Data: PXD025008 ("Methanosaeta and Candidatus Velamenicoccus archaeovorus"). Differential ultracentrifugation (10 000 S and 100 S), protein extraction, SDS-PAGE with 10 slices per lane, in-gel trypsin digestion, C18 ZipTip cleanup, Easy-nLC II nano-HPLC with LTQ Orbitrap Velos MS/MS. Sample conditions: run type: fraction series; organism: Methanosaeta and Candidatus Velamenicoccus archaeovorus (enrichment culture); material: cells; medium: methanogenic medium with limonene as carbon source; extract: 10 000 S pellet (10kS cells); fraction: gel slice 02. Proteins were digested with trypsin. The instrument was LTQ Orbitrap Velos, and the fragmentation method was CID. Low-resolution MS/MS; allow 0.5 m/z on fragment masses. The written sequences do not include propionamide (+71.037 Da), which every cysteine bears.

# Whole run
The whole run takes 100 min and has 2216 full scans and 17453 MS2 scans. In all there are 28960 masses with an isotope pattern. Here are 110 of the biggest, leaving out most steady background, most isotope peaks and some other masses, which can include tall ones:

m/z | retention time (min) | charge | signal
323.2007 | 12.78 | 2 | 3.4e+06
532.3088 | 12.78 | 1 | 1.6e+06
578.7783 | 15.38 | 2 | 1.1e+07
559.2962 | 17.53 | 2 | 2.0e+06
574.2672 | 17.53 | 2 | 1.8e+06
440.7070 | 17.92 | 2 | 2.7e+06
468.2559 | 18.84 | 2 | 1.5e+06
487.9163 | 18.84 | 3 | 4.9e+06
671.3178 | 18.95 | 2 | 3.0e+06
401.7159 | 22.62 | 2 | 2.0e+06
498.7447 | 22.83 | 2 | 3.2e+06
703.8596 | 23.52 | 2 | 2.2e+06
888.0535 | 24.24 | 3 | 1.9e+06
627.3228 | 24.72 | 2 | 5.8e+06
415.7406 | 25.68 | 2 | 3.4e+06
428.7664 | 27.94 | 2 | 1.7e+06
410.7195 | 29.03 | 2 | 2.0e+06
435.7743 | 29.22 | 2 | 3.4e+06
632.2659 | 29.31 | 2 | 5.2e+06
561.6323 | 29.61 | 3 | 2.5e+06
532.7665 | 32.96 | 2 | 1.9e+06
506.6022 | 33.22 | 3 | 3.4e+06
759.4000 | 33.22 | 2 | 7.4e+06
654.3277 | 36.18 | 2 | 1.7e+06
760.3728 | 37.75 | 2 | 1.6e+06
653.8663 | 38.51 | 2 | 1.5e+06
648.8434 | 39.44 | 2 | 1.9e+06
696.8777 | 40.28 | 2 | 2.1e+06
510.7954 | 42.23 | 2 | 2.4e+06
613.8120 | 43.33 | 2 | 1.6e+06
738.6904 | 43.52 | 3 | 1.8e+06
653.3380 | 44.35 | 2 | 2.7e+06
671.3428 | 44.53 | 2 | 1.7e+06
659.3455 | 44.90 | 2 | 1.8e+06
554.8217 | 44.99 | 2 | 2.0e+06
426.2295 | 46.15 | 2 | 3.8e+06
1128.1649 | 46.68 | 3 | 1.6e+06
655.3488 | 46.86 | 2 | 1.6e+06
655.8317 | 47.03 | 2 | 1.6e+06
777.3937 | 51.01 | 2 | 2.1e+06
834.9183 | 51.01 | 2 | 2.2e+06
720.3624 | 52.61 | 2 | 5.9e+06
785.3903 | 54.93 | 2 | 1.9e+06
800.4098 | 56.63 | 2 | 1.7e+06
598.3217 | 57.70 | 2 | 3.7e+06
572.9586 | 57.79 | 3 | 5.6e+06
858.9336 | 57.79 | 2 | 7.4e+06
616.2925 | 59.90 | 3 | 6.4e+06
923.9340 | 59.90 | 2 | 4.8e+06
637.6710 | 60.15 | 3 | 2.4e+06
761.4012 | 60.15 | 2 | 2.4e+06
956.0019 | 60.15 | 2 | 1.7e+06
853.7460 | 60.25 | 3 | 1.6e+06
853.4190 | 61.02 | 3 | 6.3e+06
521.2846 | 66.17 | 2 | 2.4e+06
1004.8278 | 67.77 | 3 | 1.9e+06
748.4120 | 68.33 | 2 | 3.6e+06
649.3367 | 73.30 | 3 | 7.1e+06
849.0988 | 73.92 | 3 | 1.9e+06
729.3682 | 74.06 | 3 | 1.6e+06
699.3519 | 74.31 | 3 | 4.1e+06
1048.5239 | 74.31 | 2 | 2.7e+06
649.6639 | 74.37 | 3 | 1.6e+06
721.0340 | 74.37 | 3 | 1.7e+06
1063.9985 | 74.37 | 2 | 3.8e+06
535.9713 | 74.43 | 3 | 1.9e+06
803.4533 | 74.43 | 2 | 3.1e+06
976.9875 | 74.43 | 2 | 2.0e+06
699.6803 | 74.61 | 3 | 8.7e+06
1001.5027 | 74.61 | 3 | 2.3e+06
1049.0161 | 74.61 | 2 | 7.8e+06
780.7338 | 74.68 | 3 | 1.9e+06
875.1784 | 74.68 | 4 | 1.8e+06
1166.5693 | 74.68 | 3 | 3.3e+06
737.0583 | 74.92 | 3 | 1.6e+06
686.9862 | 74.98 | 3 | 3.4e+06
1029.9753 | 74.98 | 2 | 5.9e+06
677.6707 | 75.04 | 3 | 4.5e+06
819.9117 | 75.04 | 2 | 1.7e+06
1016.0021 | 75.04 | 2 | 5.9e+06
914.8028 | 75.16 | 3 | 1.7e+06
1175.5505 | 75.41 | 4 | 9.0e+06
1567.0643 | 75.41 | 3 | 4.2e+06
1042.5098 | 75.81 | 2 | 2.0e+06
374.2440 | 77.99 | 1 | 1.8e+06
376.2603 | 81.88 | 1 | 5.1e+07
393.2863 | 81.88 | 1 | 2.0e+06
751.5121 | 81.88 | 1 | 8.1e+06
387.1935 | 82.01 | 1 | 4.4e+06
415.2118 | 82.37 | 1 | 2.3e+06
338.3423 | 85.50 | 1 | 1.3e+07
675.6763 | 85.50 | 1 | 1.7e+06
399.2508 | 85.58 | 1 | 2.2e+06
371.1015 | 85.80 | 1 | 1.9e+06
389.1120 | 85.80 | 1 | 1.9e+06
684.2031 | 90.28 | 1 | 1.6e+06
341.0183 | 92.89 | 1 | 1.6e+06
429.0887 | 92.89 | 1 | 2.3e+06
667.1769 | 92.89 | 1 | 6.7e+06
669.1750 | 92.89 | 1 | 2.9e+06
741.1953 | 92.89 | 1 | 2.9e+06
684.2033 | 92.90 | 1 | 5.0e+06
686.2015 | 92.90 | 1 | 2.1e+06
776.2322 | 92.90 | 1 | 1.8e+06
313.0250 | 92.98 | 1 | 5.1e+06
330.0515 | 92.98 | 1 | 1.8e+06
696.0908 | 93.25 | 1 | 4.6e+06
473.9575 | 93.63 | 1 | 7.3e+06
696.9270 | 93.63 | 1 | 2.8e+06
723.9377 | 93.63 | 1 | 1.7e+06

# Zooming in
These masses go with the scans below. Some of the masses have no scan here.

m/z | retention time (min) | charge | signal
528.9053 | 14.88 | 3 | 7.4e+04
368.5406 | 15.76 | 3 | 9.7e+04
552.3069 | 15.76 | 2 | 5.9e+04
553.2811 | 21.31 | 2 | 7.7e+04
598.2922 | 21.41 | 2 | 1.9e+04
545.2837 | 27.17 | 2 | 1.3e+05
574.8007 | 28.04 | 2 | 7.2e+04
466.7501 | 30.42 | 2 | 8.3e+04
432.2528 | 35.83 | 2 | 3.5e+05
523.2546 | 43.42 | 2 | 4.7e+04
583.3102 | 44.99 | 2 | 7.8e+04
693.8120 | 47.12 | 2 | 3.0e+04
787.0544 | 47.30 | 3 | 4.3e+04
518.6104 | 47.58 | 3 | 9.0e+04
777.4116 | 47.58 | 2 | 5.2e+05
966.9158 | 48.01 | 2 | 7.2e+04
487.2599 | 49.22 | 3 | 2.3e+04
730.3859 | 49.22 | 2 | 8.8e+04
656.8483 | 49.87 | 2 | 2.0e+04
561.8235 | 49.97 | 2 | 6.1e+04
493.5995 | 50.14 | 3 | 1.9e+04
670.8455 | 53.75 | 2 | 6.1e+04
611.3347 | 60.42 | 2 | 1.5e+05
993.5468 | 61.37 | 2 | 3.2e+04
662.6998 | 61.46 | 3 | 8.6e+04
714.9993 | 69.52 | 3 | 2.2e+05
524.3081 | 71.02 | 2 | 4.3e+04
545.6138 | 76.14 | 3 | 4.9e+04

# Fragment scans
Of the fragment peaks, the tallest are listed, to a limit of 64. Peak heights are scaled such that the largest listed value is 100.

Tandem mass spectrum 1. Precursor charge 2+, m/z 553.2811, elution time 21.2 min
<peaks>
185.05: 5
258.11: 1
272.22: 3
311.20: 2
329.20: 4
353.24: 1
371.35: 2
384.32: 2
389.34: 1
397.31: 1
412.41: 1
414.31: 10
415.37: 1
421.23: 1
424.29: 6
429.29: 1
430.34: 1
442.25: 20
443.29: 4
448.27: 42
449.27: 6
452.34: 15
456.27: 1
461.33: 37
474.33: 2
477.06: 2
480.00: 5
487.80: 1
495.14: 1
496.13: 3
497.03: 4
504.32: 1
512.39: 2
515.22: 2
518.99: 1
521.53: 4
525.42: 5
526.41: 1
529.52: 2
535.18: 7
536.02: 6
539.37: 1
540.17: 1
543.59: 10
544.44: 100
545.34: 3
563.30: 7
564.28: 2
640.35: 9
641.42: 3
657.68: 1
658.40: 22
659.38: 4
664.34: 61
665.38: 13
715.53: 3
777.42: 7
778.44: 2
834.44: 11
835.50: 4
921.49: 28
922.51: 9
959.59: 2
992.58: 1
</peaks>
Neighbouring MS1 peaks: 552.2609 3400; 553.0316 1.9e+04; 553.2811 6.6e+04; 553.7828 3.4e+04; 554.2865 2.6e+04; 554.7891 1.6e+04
Hits:
1) LASGITDPGM[+15.9949]K - secure
Annotated peaks:
544.44,p-H2O^2
664.34,y6
448.27,y4
461.33,y9^2
921.49,y9
658.40,b7
442.25,b5
452.34,y9-H2O^2
665.38,y6 iso1
834.44,y8
414.31,a5
922.51,y9 iso1
640.35,b7-H2O
563.30,y5
777.42,y7
449.27,y4 iso1
424.29,b5-H2O
525.42,b6-H2O
185.05,b2
835.50,y8 iso1
659.38,b7 iso1
329.20,b4
443.29,b5 iso1
497.03,y10^2
272.22,b3
641.42,b7-H2O iso1
778.44,y7 iso1
959.59,b10
564.28,y5 iso1
526.41,b6-H2O iso1

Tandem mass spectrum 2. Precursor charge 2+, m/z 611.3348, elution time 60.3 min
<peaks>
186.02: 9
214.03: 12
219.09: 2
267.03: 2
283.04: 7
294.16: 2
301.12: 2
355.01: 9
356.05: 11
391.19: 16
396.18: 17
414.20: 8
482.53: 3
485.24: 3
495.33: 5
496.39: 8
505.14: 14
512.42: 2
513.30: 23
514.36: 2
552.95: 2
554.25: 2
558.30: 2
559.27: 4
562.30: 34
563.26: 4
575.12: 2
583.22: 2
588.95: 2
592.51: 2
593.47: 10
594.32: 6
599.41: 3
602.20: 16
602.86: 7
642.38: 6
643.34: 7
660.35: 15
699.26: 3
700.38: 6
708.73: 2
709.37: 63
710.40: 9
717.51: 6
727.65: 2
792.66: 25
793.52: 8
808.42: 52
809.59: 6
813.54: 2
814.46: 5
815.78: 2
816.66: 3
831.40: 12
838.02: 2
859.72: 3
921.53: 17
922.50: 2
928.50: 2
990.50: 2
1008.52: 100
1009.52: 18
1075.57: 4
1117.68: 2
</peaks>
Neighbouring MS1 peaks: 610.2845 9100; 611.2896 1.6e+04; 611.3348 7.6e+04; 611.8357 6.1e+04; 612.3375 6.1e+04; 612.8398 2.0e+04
Hits:
1) NVSLVFGNPFK - secure
Annotated peaks:
1008.52,y9
709.37,y6
808.42,y7
562.30,y5
513.30,b5
1009.52,y9 iso1
396.18,b4-H2O
921.53,y8
391.19,y3
602.20,p-H2O^2
660.35,b6
505.14,y4 or y9^2
214.03,b2
831.40,b8
186.02,a2
710.40,y6 iso1
414.20,b4
283.04,b3-H2O
643.34,b6-NH3
809.59,y7 iso1
642.38,b6-H2O
717.51,b7
700.38,b7-NH3
814.46,b8-NH3
495.33,b5-H2O
1075.57,b10
563.26,y5 iso1
485.24,a5
699.26,b7-H2O
922.50,y8 iso1
301.12,b3
990.50,y9-H2O
554.25,y10^2
294.16,y2
928.50,b9
514.36,b5 iso1

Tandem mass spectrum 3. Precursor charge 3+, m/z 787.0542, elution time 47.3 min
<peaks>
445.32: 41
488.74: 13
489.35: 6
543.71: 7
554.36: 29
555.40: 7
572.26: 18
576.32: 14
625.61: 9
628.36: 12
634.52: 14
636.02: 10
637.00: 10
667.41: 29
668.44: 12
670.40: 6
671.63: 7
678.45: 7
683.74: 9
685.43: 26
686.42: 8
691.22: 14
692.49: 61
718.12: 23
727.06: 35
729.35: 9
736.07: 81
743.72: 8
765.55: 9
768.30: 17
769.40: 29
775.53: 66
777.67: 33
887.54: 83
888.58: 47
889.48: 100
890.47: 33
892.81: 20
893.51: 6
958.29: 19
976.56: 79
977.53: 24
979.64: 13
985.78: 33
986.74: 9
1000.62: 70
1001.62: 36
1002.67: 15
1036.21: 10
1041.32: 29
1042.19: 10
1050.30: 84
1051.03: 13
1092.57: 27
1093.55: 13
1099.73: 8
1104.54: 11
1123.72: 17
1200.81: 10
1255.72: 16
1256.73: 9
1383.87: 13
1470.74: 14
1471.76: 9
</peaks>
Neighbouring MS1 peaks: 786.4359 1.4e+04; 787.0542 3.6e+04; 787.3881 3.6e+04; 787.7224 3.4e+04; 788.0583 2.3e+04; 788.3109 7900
Hits:
1) IFEGQAHPVLYQSPTDMGVNR - secure
Annotated peaks:
889.48,y8
1050.30,y19^2
736.07,b13^2
976.56,y9
775.53,b14-H2O^2 or y7-NH3
692.49,b12^2
445.32,y4
727.06,b13-H2O^2
890.47,y8 iso1
985.78,y18^2
1092.57,b10
977.53,y9 iso1
892.81,b16^2 or y16^2
958.29,b17^2
572.26,y15^3
1123.72,y20^2
1255.72,b11
691.22,y12^2 or y6
1470.74,b13
634.52,y11^2
576.32,y5
979.64,b9
1383.87,b12
1093.55,b10 iso1
488.74,y9^2
628.36,b11^2 or b6-H2O
1104.54,y10
1036.21,b19^2
1471.76,b13 iso1
1256.73,b11 iso1
543.71,y10-H2O^2

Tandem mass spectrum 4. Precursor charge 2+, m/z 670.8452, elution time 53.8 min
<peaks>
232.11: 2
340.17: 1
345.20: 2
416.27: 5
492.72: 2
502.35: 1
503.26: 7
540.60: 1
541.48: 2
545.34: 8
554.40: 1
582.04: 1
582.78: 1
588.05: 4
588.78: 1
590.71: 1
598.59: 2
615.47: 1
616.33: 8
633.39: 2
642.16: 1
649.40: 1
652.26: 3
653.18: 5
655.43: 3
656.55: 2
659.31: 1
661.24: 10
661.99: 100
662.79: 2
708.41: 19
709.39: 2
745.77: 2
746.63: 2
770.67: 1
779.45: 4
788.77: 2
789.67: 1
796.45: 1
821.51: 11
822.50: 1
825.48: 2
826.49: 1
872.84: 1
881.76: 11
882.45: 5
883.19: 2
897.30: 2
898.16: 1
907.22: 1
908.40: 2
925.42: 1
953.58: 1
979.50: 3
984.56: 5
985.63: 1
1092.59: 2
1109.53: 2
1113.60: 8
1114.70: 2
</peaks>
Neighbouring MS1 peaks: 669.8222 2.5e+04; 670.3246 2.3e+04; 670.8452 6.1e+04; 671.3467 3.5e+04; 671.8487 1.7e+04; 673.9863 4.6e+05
Hits:
1) QVEYLYEALGR - secure
Annotated peaks:
661.99,p-H2O^2
708.41,y6
821.51,y7
545.34,y5
616.33,b5-NH3
1113.60,y9
503.26,b4-NH3
984.56,y8
416.27,y4
779.45,b6-NH3
979.50,b8-NH3
1114.70,y9 iso1
1109.53,b9
633.39,b5
1092.59,b9-NH3
709.39,y6 iso1
822.50,y7 iso1
985.63,y8 iso1

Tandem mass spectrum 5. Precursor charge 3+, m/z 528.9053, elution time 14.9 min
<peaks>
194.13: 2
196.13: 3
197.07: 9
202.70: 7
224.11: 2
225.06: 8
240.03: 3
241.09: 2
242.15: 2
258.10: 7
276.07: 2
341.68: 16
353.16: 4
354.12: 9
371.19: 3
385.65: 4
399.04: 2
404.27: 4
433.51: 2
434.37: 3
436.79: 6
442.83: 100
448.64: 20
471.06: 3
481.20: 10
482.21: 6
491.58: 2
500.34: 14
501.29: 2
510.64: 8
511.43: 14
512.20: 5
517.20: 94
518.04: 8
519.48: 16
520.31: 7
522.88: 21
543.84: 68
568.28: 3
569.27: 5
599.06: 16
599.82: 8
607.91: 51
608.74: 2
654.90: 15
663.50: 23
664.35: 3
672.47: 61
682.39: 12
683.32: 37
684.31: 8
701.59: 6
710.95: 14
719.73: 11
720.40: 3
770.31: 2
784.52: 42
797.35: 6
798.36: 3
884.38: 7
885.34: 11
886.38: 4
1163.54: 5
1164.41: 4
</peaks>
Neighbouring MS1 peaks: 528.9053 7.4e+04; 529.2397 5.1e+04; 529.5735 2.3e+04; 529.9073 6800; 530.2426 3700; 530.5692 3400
Hits:
1) QIEQSDSDYDKEK - secure
Annotated peaks:
442.83,y7^2
543.84,y9^2
672.47,y11^2
607.91,y10^2
683.32,b6-H2O
663.50,y11-H2O^2
522.88,p-H2O^3
448.64,y11^3
341.68,y5^2
519.48,y4
599.06,y10-H2O^2 or y10-NH3^2
500.34,y8^2
710.95,b12-H2O^2
682.39,y5
885.34,b8-H2O
719.73,b12^2 or y12-H2O^2
481.20,b4-H2O
354.12,b3-NH3
225.06,b2-NH3
884.38,y7
520.31,y4 iso1
202.70,y3^2
258.10,y2-H2O
797.35,y6
1163.54,b10-H2O
569.27,b5-NH3
404.27,y3
353.16,b3-H2O
1164.41,b10-H2O iso1
568.28,b5-H2O
371.19,b3
798.36,y6 iso1
224.11,b2-H2O
770.31,b7-H2O
276.07,y2

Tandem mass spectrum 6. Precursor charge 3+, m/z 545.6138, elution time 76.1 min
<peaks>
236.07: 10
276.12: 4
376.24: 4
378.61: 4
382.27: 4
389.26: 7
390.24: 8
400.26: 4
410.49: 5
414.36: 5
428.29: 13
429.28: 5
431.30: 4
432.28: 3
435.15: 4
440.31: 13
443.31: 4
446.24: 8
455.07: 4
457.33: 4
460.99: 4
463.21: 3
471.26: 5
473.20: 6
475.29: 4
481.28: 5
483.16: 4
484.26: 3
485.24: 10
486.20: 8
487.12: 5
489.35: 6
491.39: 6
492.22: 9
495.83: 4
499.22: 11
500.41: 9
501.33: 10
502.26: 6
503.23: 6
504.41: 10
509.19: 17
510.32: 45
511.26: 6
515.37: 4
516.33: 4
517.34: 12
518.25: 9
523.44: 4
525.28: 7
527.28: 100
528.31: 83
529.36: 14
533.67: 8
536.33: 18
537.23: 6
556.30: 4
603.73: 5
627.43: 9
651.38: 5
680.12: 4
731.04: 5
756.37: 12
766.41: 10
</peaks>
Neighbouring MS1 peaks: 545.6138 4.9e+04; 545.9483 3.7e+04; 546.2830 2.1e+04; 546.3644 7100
Hits:
1) LDDVLAELDDFLTR - probable
Annotated peaks:
536.33,y4
440.31,y7^2
756.37,b7
766.41,y6
627.43,b6
389.26,y3
537.23,y4 iso1
651.38,y5
443.31,b4
276.12,y2
556.30,b5

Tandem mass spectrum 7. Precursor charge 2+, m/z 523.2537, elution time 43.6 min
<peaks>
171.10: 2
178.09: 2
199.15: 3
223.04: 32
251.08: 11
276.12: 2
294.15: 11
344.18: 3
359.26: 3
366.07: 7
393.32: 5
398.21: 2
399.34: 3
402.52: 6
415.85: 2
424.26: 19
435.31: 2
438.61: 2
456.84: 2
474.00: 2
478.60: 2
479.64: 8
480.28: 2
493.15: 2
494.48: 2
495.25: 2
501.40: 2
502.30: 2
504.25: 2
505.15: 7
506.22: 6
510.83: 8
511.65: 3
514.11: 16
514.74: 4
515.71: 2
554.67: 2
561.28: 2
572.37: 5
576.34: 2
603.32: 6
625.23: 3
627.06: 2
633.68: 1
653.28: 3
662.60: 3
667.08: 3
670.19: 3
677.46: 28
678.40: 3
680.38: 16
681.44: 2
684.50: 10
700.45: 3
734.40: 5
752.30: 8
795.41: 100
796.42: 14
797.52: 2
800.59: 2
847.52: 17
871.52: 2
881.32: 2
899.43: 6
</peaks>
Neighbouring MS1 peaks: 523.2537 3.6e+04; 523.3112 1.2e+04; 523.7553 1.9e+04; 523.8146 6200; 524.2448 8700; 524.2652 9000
Hits:
1) SYDCLVFK - secure
Annotated peaks:
795.41,y6
223.04,a2
514.11,p-H2O^2
680.38,y5
796.42,y6 iso1
251.08,b2
294.15,y2
752.30,b6
366.07,b3
899.43,b7
734.40,b6-H2O
393.32,y3
653.28,b5
625.23,a5
881.32,b7-H2O
681.44,y5 iso1

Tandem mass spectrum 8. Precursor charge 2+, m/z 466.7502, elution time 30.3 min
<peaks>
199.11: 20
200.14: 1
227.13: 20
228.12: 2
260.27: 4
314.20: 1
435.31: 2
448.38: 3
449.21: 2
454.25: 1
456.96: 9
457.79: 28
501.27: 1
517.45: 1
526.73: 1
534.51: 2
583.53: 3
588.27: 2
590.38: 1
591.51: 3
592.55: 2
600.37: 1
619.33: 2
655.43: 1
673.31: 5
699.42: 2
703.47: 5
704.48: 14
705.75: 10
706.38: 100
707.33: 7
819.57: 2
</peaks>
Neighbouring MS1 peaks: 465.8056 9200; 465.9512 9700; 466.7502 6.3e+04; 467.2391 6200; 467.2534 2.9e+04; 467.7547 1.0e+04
Hits:
1) LISEDDLK - secure
Annotated peaks:
706.38,y6
457.79,p-H2O^2
227.13,b2
199.11,a2
707.33,y6 iso1
673.31,b6
260.27,y2
619.33,y5

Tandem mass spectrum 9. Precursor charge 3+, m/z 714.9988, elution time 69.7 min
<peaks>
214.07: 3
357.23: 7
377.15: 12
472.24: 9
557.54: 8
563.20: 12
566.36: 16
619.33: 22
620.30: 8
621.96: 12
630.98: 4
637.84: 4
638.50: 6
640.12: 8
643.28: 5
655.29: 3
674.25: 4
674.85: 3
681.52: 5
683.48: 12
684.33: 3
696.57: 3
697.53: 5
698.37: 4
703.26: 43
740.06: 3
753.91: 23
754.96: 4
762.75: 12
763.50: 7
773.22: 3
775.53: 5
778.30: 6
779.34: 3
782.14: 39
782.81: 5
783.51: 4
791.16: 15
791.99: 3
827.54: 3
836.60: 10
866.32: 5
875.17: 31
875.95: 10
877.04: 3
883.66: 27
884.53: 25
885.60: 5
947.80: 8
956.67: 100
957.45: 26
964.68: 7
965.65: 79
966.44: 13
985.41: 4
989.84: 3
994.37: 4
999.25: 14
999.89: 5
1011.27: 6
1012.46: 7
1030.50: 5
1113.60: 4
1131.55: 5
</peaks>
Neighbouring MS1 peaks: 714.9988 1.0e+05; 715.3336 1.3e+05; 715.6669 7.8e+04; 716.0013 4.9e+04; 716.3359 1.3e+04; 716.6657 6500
Hits: no reliable match

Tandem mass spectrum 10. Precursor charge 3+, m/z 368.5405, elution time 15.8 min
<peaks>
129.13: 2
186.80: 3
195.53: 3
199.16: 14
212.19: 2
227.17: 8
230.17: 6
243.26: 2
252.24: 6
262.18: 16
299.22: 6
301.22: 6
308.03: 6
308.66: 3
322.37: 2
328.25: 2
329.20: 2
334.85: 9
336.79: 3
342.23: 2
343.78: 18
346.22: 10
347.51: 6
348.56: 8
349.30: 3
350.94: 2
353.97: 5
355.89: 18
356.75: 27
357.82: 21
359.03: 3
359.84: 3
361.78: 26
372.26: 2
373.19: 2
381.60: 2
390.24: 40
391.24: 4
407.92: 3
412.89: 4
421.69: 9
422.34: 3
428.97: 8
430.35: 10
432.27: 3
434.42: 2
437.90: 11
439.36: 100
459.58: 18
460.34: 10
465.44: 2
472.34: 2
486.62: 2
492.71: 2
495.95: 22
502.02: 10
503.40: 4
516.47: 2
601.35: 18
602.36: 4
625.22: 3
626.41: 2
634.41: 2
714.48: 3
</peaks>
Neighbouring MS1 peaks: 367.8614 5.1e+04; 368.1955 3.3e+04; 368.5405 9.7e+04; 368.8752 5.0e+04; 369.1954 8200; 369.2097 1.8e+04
Hits:
1) TKIEEIQSR - secure
Annotated peaks:
390.24,y3
601.35,b5
262.18,y2
437.90,y7^2
502.02,y8^2
421.69,b7^2
230.17,b2
301.22,b5^2
252.24,y4^2
391.24,y3 iso1
503.40,y4
602.36,b5 iso1
714.48,b6
472.34,b4
212.19,b2-H2O

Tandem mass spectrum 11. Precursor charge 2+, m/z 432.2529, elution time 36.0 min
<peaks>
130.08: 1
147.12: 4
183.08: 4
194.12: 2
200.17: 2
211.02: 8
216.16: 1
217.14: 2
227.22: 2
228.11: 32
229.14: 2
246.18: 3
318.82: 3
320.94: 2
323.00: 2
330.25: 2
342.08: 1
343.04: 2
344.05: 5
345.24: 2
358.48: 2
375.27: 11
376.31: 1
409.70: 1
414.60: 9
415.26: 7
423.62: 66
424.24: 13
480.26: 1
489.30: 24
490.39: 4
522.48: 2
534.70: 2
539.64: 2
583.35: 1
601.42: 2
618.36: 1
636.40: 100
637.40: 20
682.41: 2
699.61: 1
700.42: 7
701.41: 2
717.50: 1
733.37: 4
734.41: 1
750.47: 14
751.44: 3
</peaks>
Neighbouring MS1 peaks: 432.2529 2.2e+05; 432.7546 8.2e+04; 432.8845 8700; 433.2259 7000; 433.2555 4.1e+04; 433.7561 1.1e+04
Hits:
1) LNFGSVVK - secure
Annotated peaks:
636.40,y6
423.62,p-H2O^2
228.11,b2
489.30,y5
637.40,y6 iso1
750.47,y7
375.27,b3
211.02,b2-NH3
700.42,b7-NH3
733.37,y7-NH3
490.39,y5 iso1
147.12,y1
318.82,y6^2
751.44,y7 iso1
246.18,y2
701.41,b7-NH3 iso1
734.41,y7-NH3 iso1
376.31,b3 iso1

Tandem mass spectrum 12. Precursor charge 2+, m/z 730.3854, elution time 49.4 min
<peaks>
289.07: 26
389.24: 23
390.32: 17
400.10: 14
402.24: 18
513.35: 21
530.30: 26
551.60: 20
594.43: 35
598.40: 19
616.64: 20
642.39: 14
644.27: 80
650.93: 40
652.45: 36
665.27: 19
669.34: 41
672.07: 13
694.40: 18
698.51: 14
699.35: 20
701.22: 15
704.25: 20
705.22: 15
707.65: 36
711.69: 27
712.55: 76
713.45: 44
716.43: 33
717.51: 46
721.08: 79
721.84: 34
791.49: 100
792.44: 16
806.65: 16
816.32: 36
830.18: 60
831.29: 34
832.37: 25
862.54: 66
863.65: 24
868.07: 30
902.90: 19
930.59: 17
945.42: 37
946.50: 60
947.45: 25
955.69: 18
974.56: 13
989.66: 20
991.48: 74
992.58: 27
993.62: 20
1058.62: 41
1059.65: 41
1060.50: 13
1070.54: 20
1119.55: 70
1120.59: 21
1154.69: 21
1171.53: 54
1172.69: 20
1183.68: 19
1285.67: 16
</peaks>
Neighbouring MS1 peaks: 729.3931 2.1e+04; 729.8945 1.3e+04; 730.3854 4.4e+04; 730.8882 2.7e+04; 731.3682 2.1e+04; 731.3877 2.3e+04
Hits:
1) GVAIQEAFNQINR - secure
Annotated peaks:
791.49,y6
644.27,y5
721.08,p-H2O^2
991.48,y8
1119.55,y9
862.54,y7
1171.53,b11
669.34,b7
1058.62,b10
652.45,y11^2
816.32,b8
992.58,y8 iso1
530.30,y4
289.07,y2
863.65,y7 iso1
1154.69,b11-NH3
513.35,y4-NH3
1120.59,y9 iso1
1172.69,b11 iso1
598.40,b6
402.24,y3
930.59,b9
1285.67,b12
792.44,y6 iso1

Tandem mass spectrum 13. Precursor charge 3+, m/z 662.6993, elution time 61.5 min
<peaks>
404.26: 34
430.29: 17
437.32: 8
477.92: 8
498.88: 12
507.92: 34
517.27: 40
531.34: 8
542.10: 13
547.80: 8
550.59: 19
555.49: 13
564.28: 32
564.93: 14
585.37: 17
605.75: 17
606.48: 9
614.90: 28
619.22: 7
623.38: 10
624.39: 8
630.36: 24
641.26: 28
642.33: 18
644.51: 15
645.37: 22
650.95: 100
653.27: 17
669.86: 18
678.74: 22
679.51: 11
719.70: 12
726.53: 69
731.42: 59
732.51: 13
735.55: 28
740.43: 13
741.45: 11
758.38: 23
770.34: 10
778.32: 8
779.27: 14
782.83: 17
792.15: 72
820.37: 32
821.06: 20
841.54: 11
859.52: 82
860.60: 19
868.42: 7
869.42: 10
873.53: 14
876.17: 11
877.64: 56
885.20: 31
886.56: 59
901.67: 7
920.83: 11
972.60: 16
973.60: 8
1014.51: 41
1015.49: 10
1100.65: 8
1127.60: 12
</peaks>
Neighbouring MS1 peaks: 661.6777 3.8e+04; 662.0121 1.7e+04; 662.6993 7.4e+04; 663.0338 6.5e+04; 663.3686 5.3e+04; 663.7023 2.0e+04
Hits:
1) TLSQTQVQQIQTLIGEAK - secure
Annotated peaks:
859.52,y8
792.15,b14^2
726.53,b13-H2O^2
731.42,y7
886.56,y16^2
1014.51,b9
517.27,y5
507.92,b9^2
404.26,y4
820.37,b15^2
564.28,b10^2
885.20,b16^2
614.90,y11^2
735.55,b13^2
630.36,y6
758.38,b7
860.60,y8 iso1
669.86,b12-H2O^2
430.29,b4 or y8^2
972.60,y9
779.27,y14^2
732.51,y7 iso1
555.49,b10-H2O^2
740.43,b7-H2O
498.88,b9-H2O^2
1127.60,b10
876.17,b16-H2O^2
920.83,b17^2
869.42,b8-NH3
1015.49,b9 iso1
1100.65,y10
477.92,y9-H2O^2
531.34,b5
973.60,y9 iso1
868.42,b8-H2O
619.22,b11-H2O^2

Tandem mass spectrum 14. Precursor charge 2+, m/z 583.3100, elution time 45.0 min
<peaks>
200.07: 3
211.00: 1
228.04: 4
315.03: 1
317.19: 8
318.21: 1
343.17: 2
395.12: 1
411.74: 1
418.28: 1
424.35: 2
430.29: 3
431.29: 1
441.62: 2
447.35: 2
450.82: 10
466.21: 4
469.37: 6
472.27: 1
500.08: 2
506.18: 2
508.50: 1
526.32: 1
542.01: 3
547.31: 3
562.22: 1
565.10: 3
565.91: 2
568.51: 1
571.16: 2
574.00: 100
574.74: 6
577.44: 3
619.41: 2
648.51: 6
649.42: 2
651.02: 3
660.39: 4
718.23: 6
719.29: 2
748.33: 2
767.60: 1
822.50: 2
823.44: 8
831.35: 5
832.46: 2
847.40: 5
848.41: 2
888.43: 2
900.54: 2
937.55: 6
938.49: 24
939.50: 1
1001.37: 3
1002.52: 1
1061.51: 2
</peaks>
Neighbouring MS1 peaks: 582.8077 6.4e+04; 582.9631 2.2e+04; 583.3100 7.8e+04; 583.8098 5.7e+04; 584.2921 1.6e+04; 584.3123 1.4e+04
Hits:
1) QVDCAFIGLK as its M+1 isotope - probable
2) NLDYLEATVK - outside chance
Another sequence also explains some of the peaks.
Annotated peaks, taking the likeliest candidate:
574.00,p-H2O^2
317.19,y3
937.55,y8
648.51,y6
469.37,y8^2
718.23,b6-NH3
831.35,b7-NH3
228.04,b2
430.29,y4
200.07,a2
577.44,y5
649.42,y6 iso1
571.16,b5-NH3
848.41,b7
822.50,y7
719.29,b6-NH3 iso1
832.46,b7-NH3 iso1

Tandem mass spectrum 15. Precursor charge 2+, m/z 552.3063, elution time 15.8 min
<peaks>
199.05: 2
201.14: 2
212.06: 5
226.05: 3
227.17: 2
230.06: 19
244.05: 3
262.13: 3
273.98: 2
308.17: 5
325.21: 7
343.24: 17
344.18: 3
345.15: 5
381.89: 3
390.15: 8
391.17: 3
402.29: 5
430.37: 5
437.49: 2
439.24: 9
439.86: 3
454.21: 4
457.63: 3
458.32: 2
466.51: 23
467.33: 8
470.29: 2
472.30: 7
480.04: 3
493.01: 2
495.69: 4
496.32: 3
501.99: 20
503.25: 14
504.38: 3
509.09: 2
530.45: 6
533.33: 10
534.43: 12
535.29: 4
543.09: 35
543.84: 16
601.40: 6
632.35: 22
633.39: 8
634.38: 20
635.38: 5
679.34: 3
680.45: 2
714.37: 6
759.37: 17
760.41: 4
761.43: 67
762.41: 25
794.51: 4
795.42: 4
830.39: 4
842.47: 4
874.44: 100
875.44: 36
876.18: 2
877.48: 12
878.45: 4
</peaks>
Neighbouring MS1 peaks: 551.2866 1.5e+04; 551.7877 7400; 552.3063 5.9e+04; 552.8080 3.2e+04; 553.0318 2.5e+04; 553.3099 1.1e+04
The same neutral mass as scan 10, at another charge and at about the same time. Recurring here: that scan's b2, b4, b5, b6, y2, y3, y4 and y8^2.
Hits:
1) TKIEEIQSR - secure
Annotated peaks:
874.44,y7
761.43,y6
875.44,y7 iso1
543.09,p-H2O^2
762.41,y6 iso1
632.35,y5
501.99,y8^2
230.06,b2
343.24,b3
503.25,y4
390.15,y3
633.39,y5 iso1
472.30,b4
325.21,b3-H2O
714.37,b6
601.40,b5
212.06,b2-H2O
842.47,b7
454.21,b4-H2O
504.38,y4 iso1
262.13,y2
391.17,y3 iso1

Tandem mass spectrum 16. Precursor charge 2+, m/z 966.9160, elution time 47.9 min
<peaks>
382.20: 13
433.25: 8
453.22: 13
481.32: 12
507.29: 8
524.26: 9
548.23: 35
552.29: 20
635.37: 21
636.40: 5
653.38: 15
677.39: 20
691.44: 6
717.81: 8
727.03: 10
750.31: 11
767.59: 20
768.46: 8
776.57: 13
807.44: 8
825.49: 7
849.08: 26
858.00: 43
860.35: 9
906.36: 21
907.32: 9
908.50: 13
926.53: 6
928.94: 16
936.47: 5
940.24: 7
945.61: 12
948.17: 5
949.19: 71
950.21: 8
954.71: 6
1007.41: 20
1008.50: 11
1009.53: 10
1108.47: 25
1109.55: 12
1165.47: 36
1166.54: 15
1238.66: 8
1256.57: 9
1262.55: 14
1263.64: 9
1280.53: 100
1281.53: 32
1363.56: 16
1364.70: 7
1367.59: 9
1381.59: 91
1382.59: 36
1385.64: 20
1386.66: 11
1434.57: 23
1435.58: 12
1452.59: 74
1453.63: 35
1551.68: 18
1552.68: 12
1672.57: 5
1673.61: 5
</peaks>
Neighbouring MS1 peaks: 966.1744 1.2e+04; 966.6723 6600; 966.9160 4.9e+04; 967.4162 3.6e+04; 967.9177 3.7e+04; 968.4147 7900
Hits: no reliable match

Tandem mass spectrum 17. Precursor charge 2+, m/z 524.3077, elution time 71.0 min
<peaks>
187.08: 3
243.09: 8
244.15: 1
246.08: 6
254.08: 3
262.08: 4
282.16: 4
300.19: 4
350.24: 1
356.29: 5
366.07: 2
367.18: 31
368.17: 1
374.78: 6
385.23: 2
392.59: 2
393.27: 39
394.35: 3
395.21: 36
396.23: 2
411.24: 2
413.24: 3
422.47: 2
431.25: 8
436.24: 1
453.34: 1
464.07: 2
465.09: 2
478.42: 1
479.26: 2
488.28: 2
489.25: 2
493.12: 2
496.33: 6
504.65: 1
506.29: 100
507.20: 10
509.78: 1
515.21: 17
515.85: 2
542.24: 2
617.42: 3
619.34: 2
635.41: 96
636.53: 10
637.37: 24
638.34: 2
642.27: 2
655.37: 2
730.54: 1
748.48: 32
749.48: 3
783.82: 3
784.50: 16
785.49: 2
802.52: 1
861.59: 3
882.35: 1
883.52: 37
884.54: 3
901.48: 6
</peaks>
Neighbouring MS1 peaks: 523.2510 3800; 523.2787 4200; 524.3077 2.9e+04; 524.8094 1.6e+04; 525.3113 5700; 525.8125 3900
Hits:
1) EGLLEIFVK - secure
Annotated peaks:
506.29,y4
635.41,y5
393.27,y3
883.52,b8-H2O
395.21,b4-H2O
748.48,y6
637.37,b6-H2O
515.21,p-H2O^2
784.50,b7-H2O
507.20,y4 iso1
636.53,y5 iso1
431.25,y7^2
246.08,y2
374.78,y6^2
901.48,b8
300.19,b3
282.16,b3-H2O
884.54,b8-H2O iso1
617.42,y5-H2O
749.48,y6 iso1
394.35,y3 iso1
413.24,b4
861.59,y7
187.08,b2
638.34,b6-H2O iso1
396.23,b4-H2O iso1
385.23,a4
785.49,b7-H2O iso1

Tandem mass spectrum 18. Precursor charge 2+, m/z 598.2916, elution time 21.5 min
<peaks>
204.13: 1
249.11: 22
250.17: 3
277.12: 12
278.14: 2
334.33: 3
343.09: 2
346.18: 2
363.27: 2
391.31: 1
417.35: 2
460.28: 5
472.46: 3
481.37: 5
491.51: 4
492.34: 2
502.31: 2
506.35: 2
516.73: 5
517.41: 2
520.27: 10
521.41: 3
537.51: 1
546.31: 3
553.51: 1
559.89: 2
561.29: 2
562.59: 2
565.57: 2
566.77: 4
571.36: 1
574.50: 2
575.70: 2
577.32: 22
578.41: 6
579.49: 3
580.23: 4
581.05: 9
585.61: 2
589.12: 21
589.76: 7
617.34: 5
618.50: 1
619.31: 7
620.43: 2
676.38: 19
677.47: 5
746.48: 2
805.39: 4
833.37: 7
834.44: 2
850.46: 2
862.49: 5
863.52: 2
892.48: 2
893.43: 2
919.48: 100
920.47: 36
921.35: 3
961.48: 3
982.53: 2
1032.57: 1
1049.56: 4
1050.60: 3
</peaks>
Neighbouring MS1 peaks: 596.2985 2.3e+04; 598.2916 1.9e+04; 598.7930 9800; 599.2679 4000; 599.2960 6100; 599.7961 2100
Hits:
1) YIGGEVGCAQK - secure
Annotated peaks:
919.48,y9
920.47,y9 iso1
577.32,y5
249.11,a2
589.12,p-H2O^2
676.38,y6 or b7
277.12,b2
520.27,y4 or b5
619.31,b6
578.41,y5 iso1
862.49,y8
460.28,y9^2
1049.56,b10
805.39,y7
1050.60,b10 iso1
334.33,b3
863.52,y8 iso1
850.46,b8
346.18,y3
620.43,b6 iso1

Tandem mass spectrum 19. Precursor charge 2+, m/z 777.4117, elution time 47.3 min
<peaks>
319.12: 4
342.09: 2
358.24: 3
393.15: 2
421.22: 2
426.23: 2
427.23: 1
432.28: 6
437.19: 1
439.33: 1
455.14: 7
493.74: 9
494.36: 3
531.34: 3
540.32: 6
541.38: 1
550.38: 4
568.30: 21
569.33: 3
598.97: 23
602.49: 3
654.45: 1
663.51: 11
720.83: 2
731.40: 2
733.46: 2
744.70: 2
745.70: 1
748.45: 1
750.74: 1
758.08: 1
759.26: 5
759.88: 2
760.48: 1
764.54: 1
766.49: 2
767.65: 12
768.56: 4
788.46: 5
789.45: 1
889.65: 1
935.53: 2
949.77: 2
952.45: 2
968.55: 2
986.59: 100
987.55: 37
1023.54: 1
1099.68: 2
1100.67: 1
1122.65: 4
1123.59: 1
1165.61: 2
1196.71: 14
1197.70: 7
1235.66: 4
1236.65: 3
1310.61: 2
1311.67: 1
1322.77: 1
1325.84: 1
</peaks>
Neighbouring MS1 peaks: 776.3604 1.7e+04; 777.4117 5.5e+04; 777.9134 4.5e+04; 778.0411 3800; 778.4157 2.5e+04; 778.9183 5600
Hits:
1) IDEPIPTGEAVISGR - secure
Annotated peaks:
986.59,y10
987.55,y10 iso1
598.97,y12^2
568.30,b5
1196.71,y12
663.51,y13^2
493.74,y10^2
1197.70,y12 iso1
455.14,b4
540.32,a5
432.28,y4
788.46,y8
1235.66,b12
319.12,y3
1122.65,b11
602.49,y6
569.33,b5 iso1
358.24,b3
1236.65,b12 iso1
531.34,y5
766.49,b7
968.55,y10-H2O
1123.59,b11 iso1
789.45,y8 iso1

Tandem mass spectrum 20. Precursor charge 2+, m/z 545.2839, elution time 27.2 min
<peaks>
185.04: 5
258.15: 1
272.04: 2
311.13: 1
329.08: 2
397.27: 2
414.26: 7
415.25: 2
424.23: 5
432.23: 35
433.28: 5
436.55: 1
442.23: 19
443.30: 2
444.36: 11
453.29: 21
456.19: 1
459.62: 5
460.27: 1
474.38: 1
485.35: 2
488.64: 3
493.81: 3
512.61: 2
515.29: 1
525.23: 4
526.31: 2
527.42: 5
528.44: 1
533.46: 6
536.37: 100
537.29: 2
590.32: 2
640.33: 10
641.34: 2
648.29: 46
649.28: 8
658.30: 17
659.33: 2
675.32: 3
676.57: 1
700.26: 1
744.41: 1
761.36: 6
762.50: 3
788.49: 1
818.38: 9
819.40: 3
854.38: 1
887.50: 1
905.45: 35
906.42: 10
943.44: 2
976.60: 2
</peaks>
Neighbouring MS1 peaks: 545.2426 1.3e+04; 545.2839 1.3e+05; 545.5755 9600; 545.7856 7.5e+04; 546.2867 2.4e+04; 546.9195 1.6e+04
Compared with scan 1, the neutral mass is about 15.99 Da lighter. Shared peaks include that scan's b2, b3, b4, b5 and b7. Shifted by that mass: that scan's b10 to 943.44, y4 to 432.23, y6 to 648.29, y7 to 761.36, y8 to 818.38.
Hits:
1) LASGITDPGMK - secure
Annotated peaks:
536.37,p-H2O^2
648.29,y6
432.23,y4
905.45,y9
453.29,y9^2
442.23,b5
658.30,b7
444.36,y9-H2O^2
906.42,y9 iso1
640.33,b7-H2O
818.38,y8
649.28,y6 iso1
761.36,y7
424.23,b5-H2O
433.28,y4 iso1
185.04,b2
525.23,b6-H2O
762.50,y7 iso1
488.64,y10^2
819.40,y8 iso1
659.33,b7 iso1
272.04,b3
976.60,y10
329.08,b4
641.34,b7-H2O iso1
943.44,b10
443.30,b5 iso1
526.31,b6-H2O iso1

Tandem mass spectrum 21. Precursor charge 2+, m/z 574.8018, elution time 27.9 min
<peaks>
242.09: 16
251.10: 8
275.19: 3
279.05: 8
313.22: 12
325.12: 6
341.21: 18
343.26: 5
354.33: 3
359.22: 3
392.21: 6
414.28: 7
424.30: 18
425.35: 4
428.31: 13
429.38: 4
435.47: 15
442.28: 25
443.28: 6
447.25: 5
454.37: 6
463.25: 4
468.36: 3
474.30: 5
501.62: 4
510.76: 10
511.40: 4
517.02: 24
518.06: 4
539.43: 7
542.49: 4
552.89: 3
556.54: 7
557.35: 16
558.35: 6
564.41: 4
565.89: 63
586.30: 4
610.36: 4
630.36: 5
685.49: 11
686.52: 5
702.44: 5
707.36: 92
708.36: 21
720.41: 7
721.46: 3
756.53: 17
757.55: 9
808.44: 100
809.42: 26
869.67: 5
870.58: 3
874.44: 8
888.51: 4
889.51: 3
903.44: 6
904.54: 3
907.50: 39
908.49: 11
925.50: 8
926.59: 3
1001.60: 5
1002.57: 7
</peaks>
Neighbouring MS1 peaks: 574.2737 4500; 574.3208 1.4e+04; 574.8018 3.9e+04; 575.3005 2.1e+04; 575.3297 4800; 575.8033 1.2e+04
Hits:
1) AGIVTPYGDQK - secure
Annotated peaks:
808.44,y7
707.36,y6
565.89,p-H2O^2
907.50,y8
809.42,y7 iso1
442.28,b5
708.36,y6 iso1
341.21,b4
424.30,b5-H2O
242.09,b3
313.22,a4
908.49,y8 iso1
510.76,y9^2
874.44,b9
414.28,a5
443.28,b5 iso1
447.25,y4
702.44,b7
425.35,b5-H2O iso1
610.36,y5
275.19,y2

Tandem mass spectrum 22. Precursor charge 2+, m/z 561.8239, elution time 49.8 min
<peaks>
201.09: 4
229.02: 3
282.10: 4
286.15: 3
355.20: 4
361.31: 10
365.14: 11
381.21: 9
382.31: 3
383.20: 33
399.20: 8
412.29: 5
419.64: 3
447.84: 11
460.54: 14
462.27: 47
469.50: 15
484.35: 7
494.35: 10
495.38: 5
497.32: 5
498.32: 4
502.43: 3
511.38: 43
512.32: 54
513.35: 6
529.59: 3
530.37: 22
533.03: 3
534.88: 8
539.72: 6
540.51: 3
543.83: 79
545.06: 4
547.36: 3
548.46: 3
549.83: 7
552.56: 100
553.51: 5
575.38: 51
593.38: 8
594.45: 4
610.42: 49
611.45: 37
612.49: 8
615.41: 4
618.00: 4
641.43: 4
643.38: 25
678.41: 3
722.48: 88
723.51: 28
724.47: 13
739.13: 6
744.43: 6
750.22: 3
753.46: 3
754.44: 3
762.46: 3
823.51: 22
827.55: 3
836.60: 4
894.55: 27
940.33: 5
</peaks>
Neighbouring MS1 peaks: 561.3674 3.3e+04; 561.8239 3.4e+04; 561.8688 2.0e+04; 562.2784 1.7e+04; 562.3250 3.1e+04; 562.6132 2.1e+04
Hits:
1) EVATFITTLK - secure
Annotated peaks:
552.56,p-H2O^2
722.48,y6
575.38,y5
462.27,y4
383.20,b4-H2O
723.51,y6 iso1
894.55,y8
643.38,b6-H2O
823.51,y7
530.37,b5-H2O
447.84,y8^2
361.31,y3
744.43,b7-H2O
412.29,y7^2
497.32,y9^2
282.10,b3-H2O
201.09,a2
762.46,b7

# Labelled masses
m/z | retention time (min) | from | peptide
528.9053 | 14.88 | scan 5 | QIEQSDSDYDKEK
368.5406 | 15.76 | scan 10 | TKIEEIQSR
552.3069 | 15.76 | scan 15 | TKIEEIQSR
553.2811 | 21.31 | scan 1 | LASGITDPGM[+15.9949]K
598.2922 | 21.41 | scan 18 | YIGGEVGCAQK
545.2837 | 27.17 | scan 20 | LASGITDPGMK
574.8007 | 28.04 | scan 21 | AGIVTPYGDQK
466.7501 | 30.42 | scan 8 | LISEDDLK
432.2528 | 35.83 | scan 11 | LNFGSVVK
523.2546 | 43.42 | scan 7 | SYDCLVFK
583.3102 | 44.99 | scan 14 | QVDCAFIGLK as its M+1 isotope
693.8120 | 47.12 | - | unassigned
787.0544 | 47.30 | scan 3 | IFEGQAHPVLYQSPTDMGVNR
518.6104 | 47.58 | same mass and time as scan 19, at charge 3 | IDEPIPTGEAVISGR
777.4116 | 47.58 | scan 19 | IDEPIPTGEAVISGR
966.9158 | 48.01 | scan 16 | unassigned
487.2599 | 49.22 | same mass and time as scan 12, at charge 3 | GVAIQEAFNQINR
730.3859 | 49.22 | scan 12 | GVAIQEAFNQINR
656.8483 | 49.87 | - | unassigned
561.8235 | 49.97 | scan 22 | EVATFITTLK
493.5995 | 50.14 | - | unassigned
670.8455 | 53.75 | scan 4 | QVEYLYEALGR
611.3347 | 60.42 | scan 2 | NVSLVFGNPFK
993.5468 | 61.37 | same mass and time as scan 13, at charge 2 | TLSQTQVQQIQTLIGEAK
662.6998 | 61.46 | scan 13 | TLSQTQVQQIQTLIGEAK
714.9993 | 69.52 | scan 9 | unassigned
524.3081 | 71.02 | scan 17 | EGLLEIFVK
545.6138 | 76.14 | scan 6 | LDDVLAELDDFLTR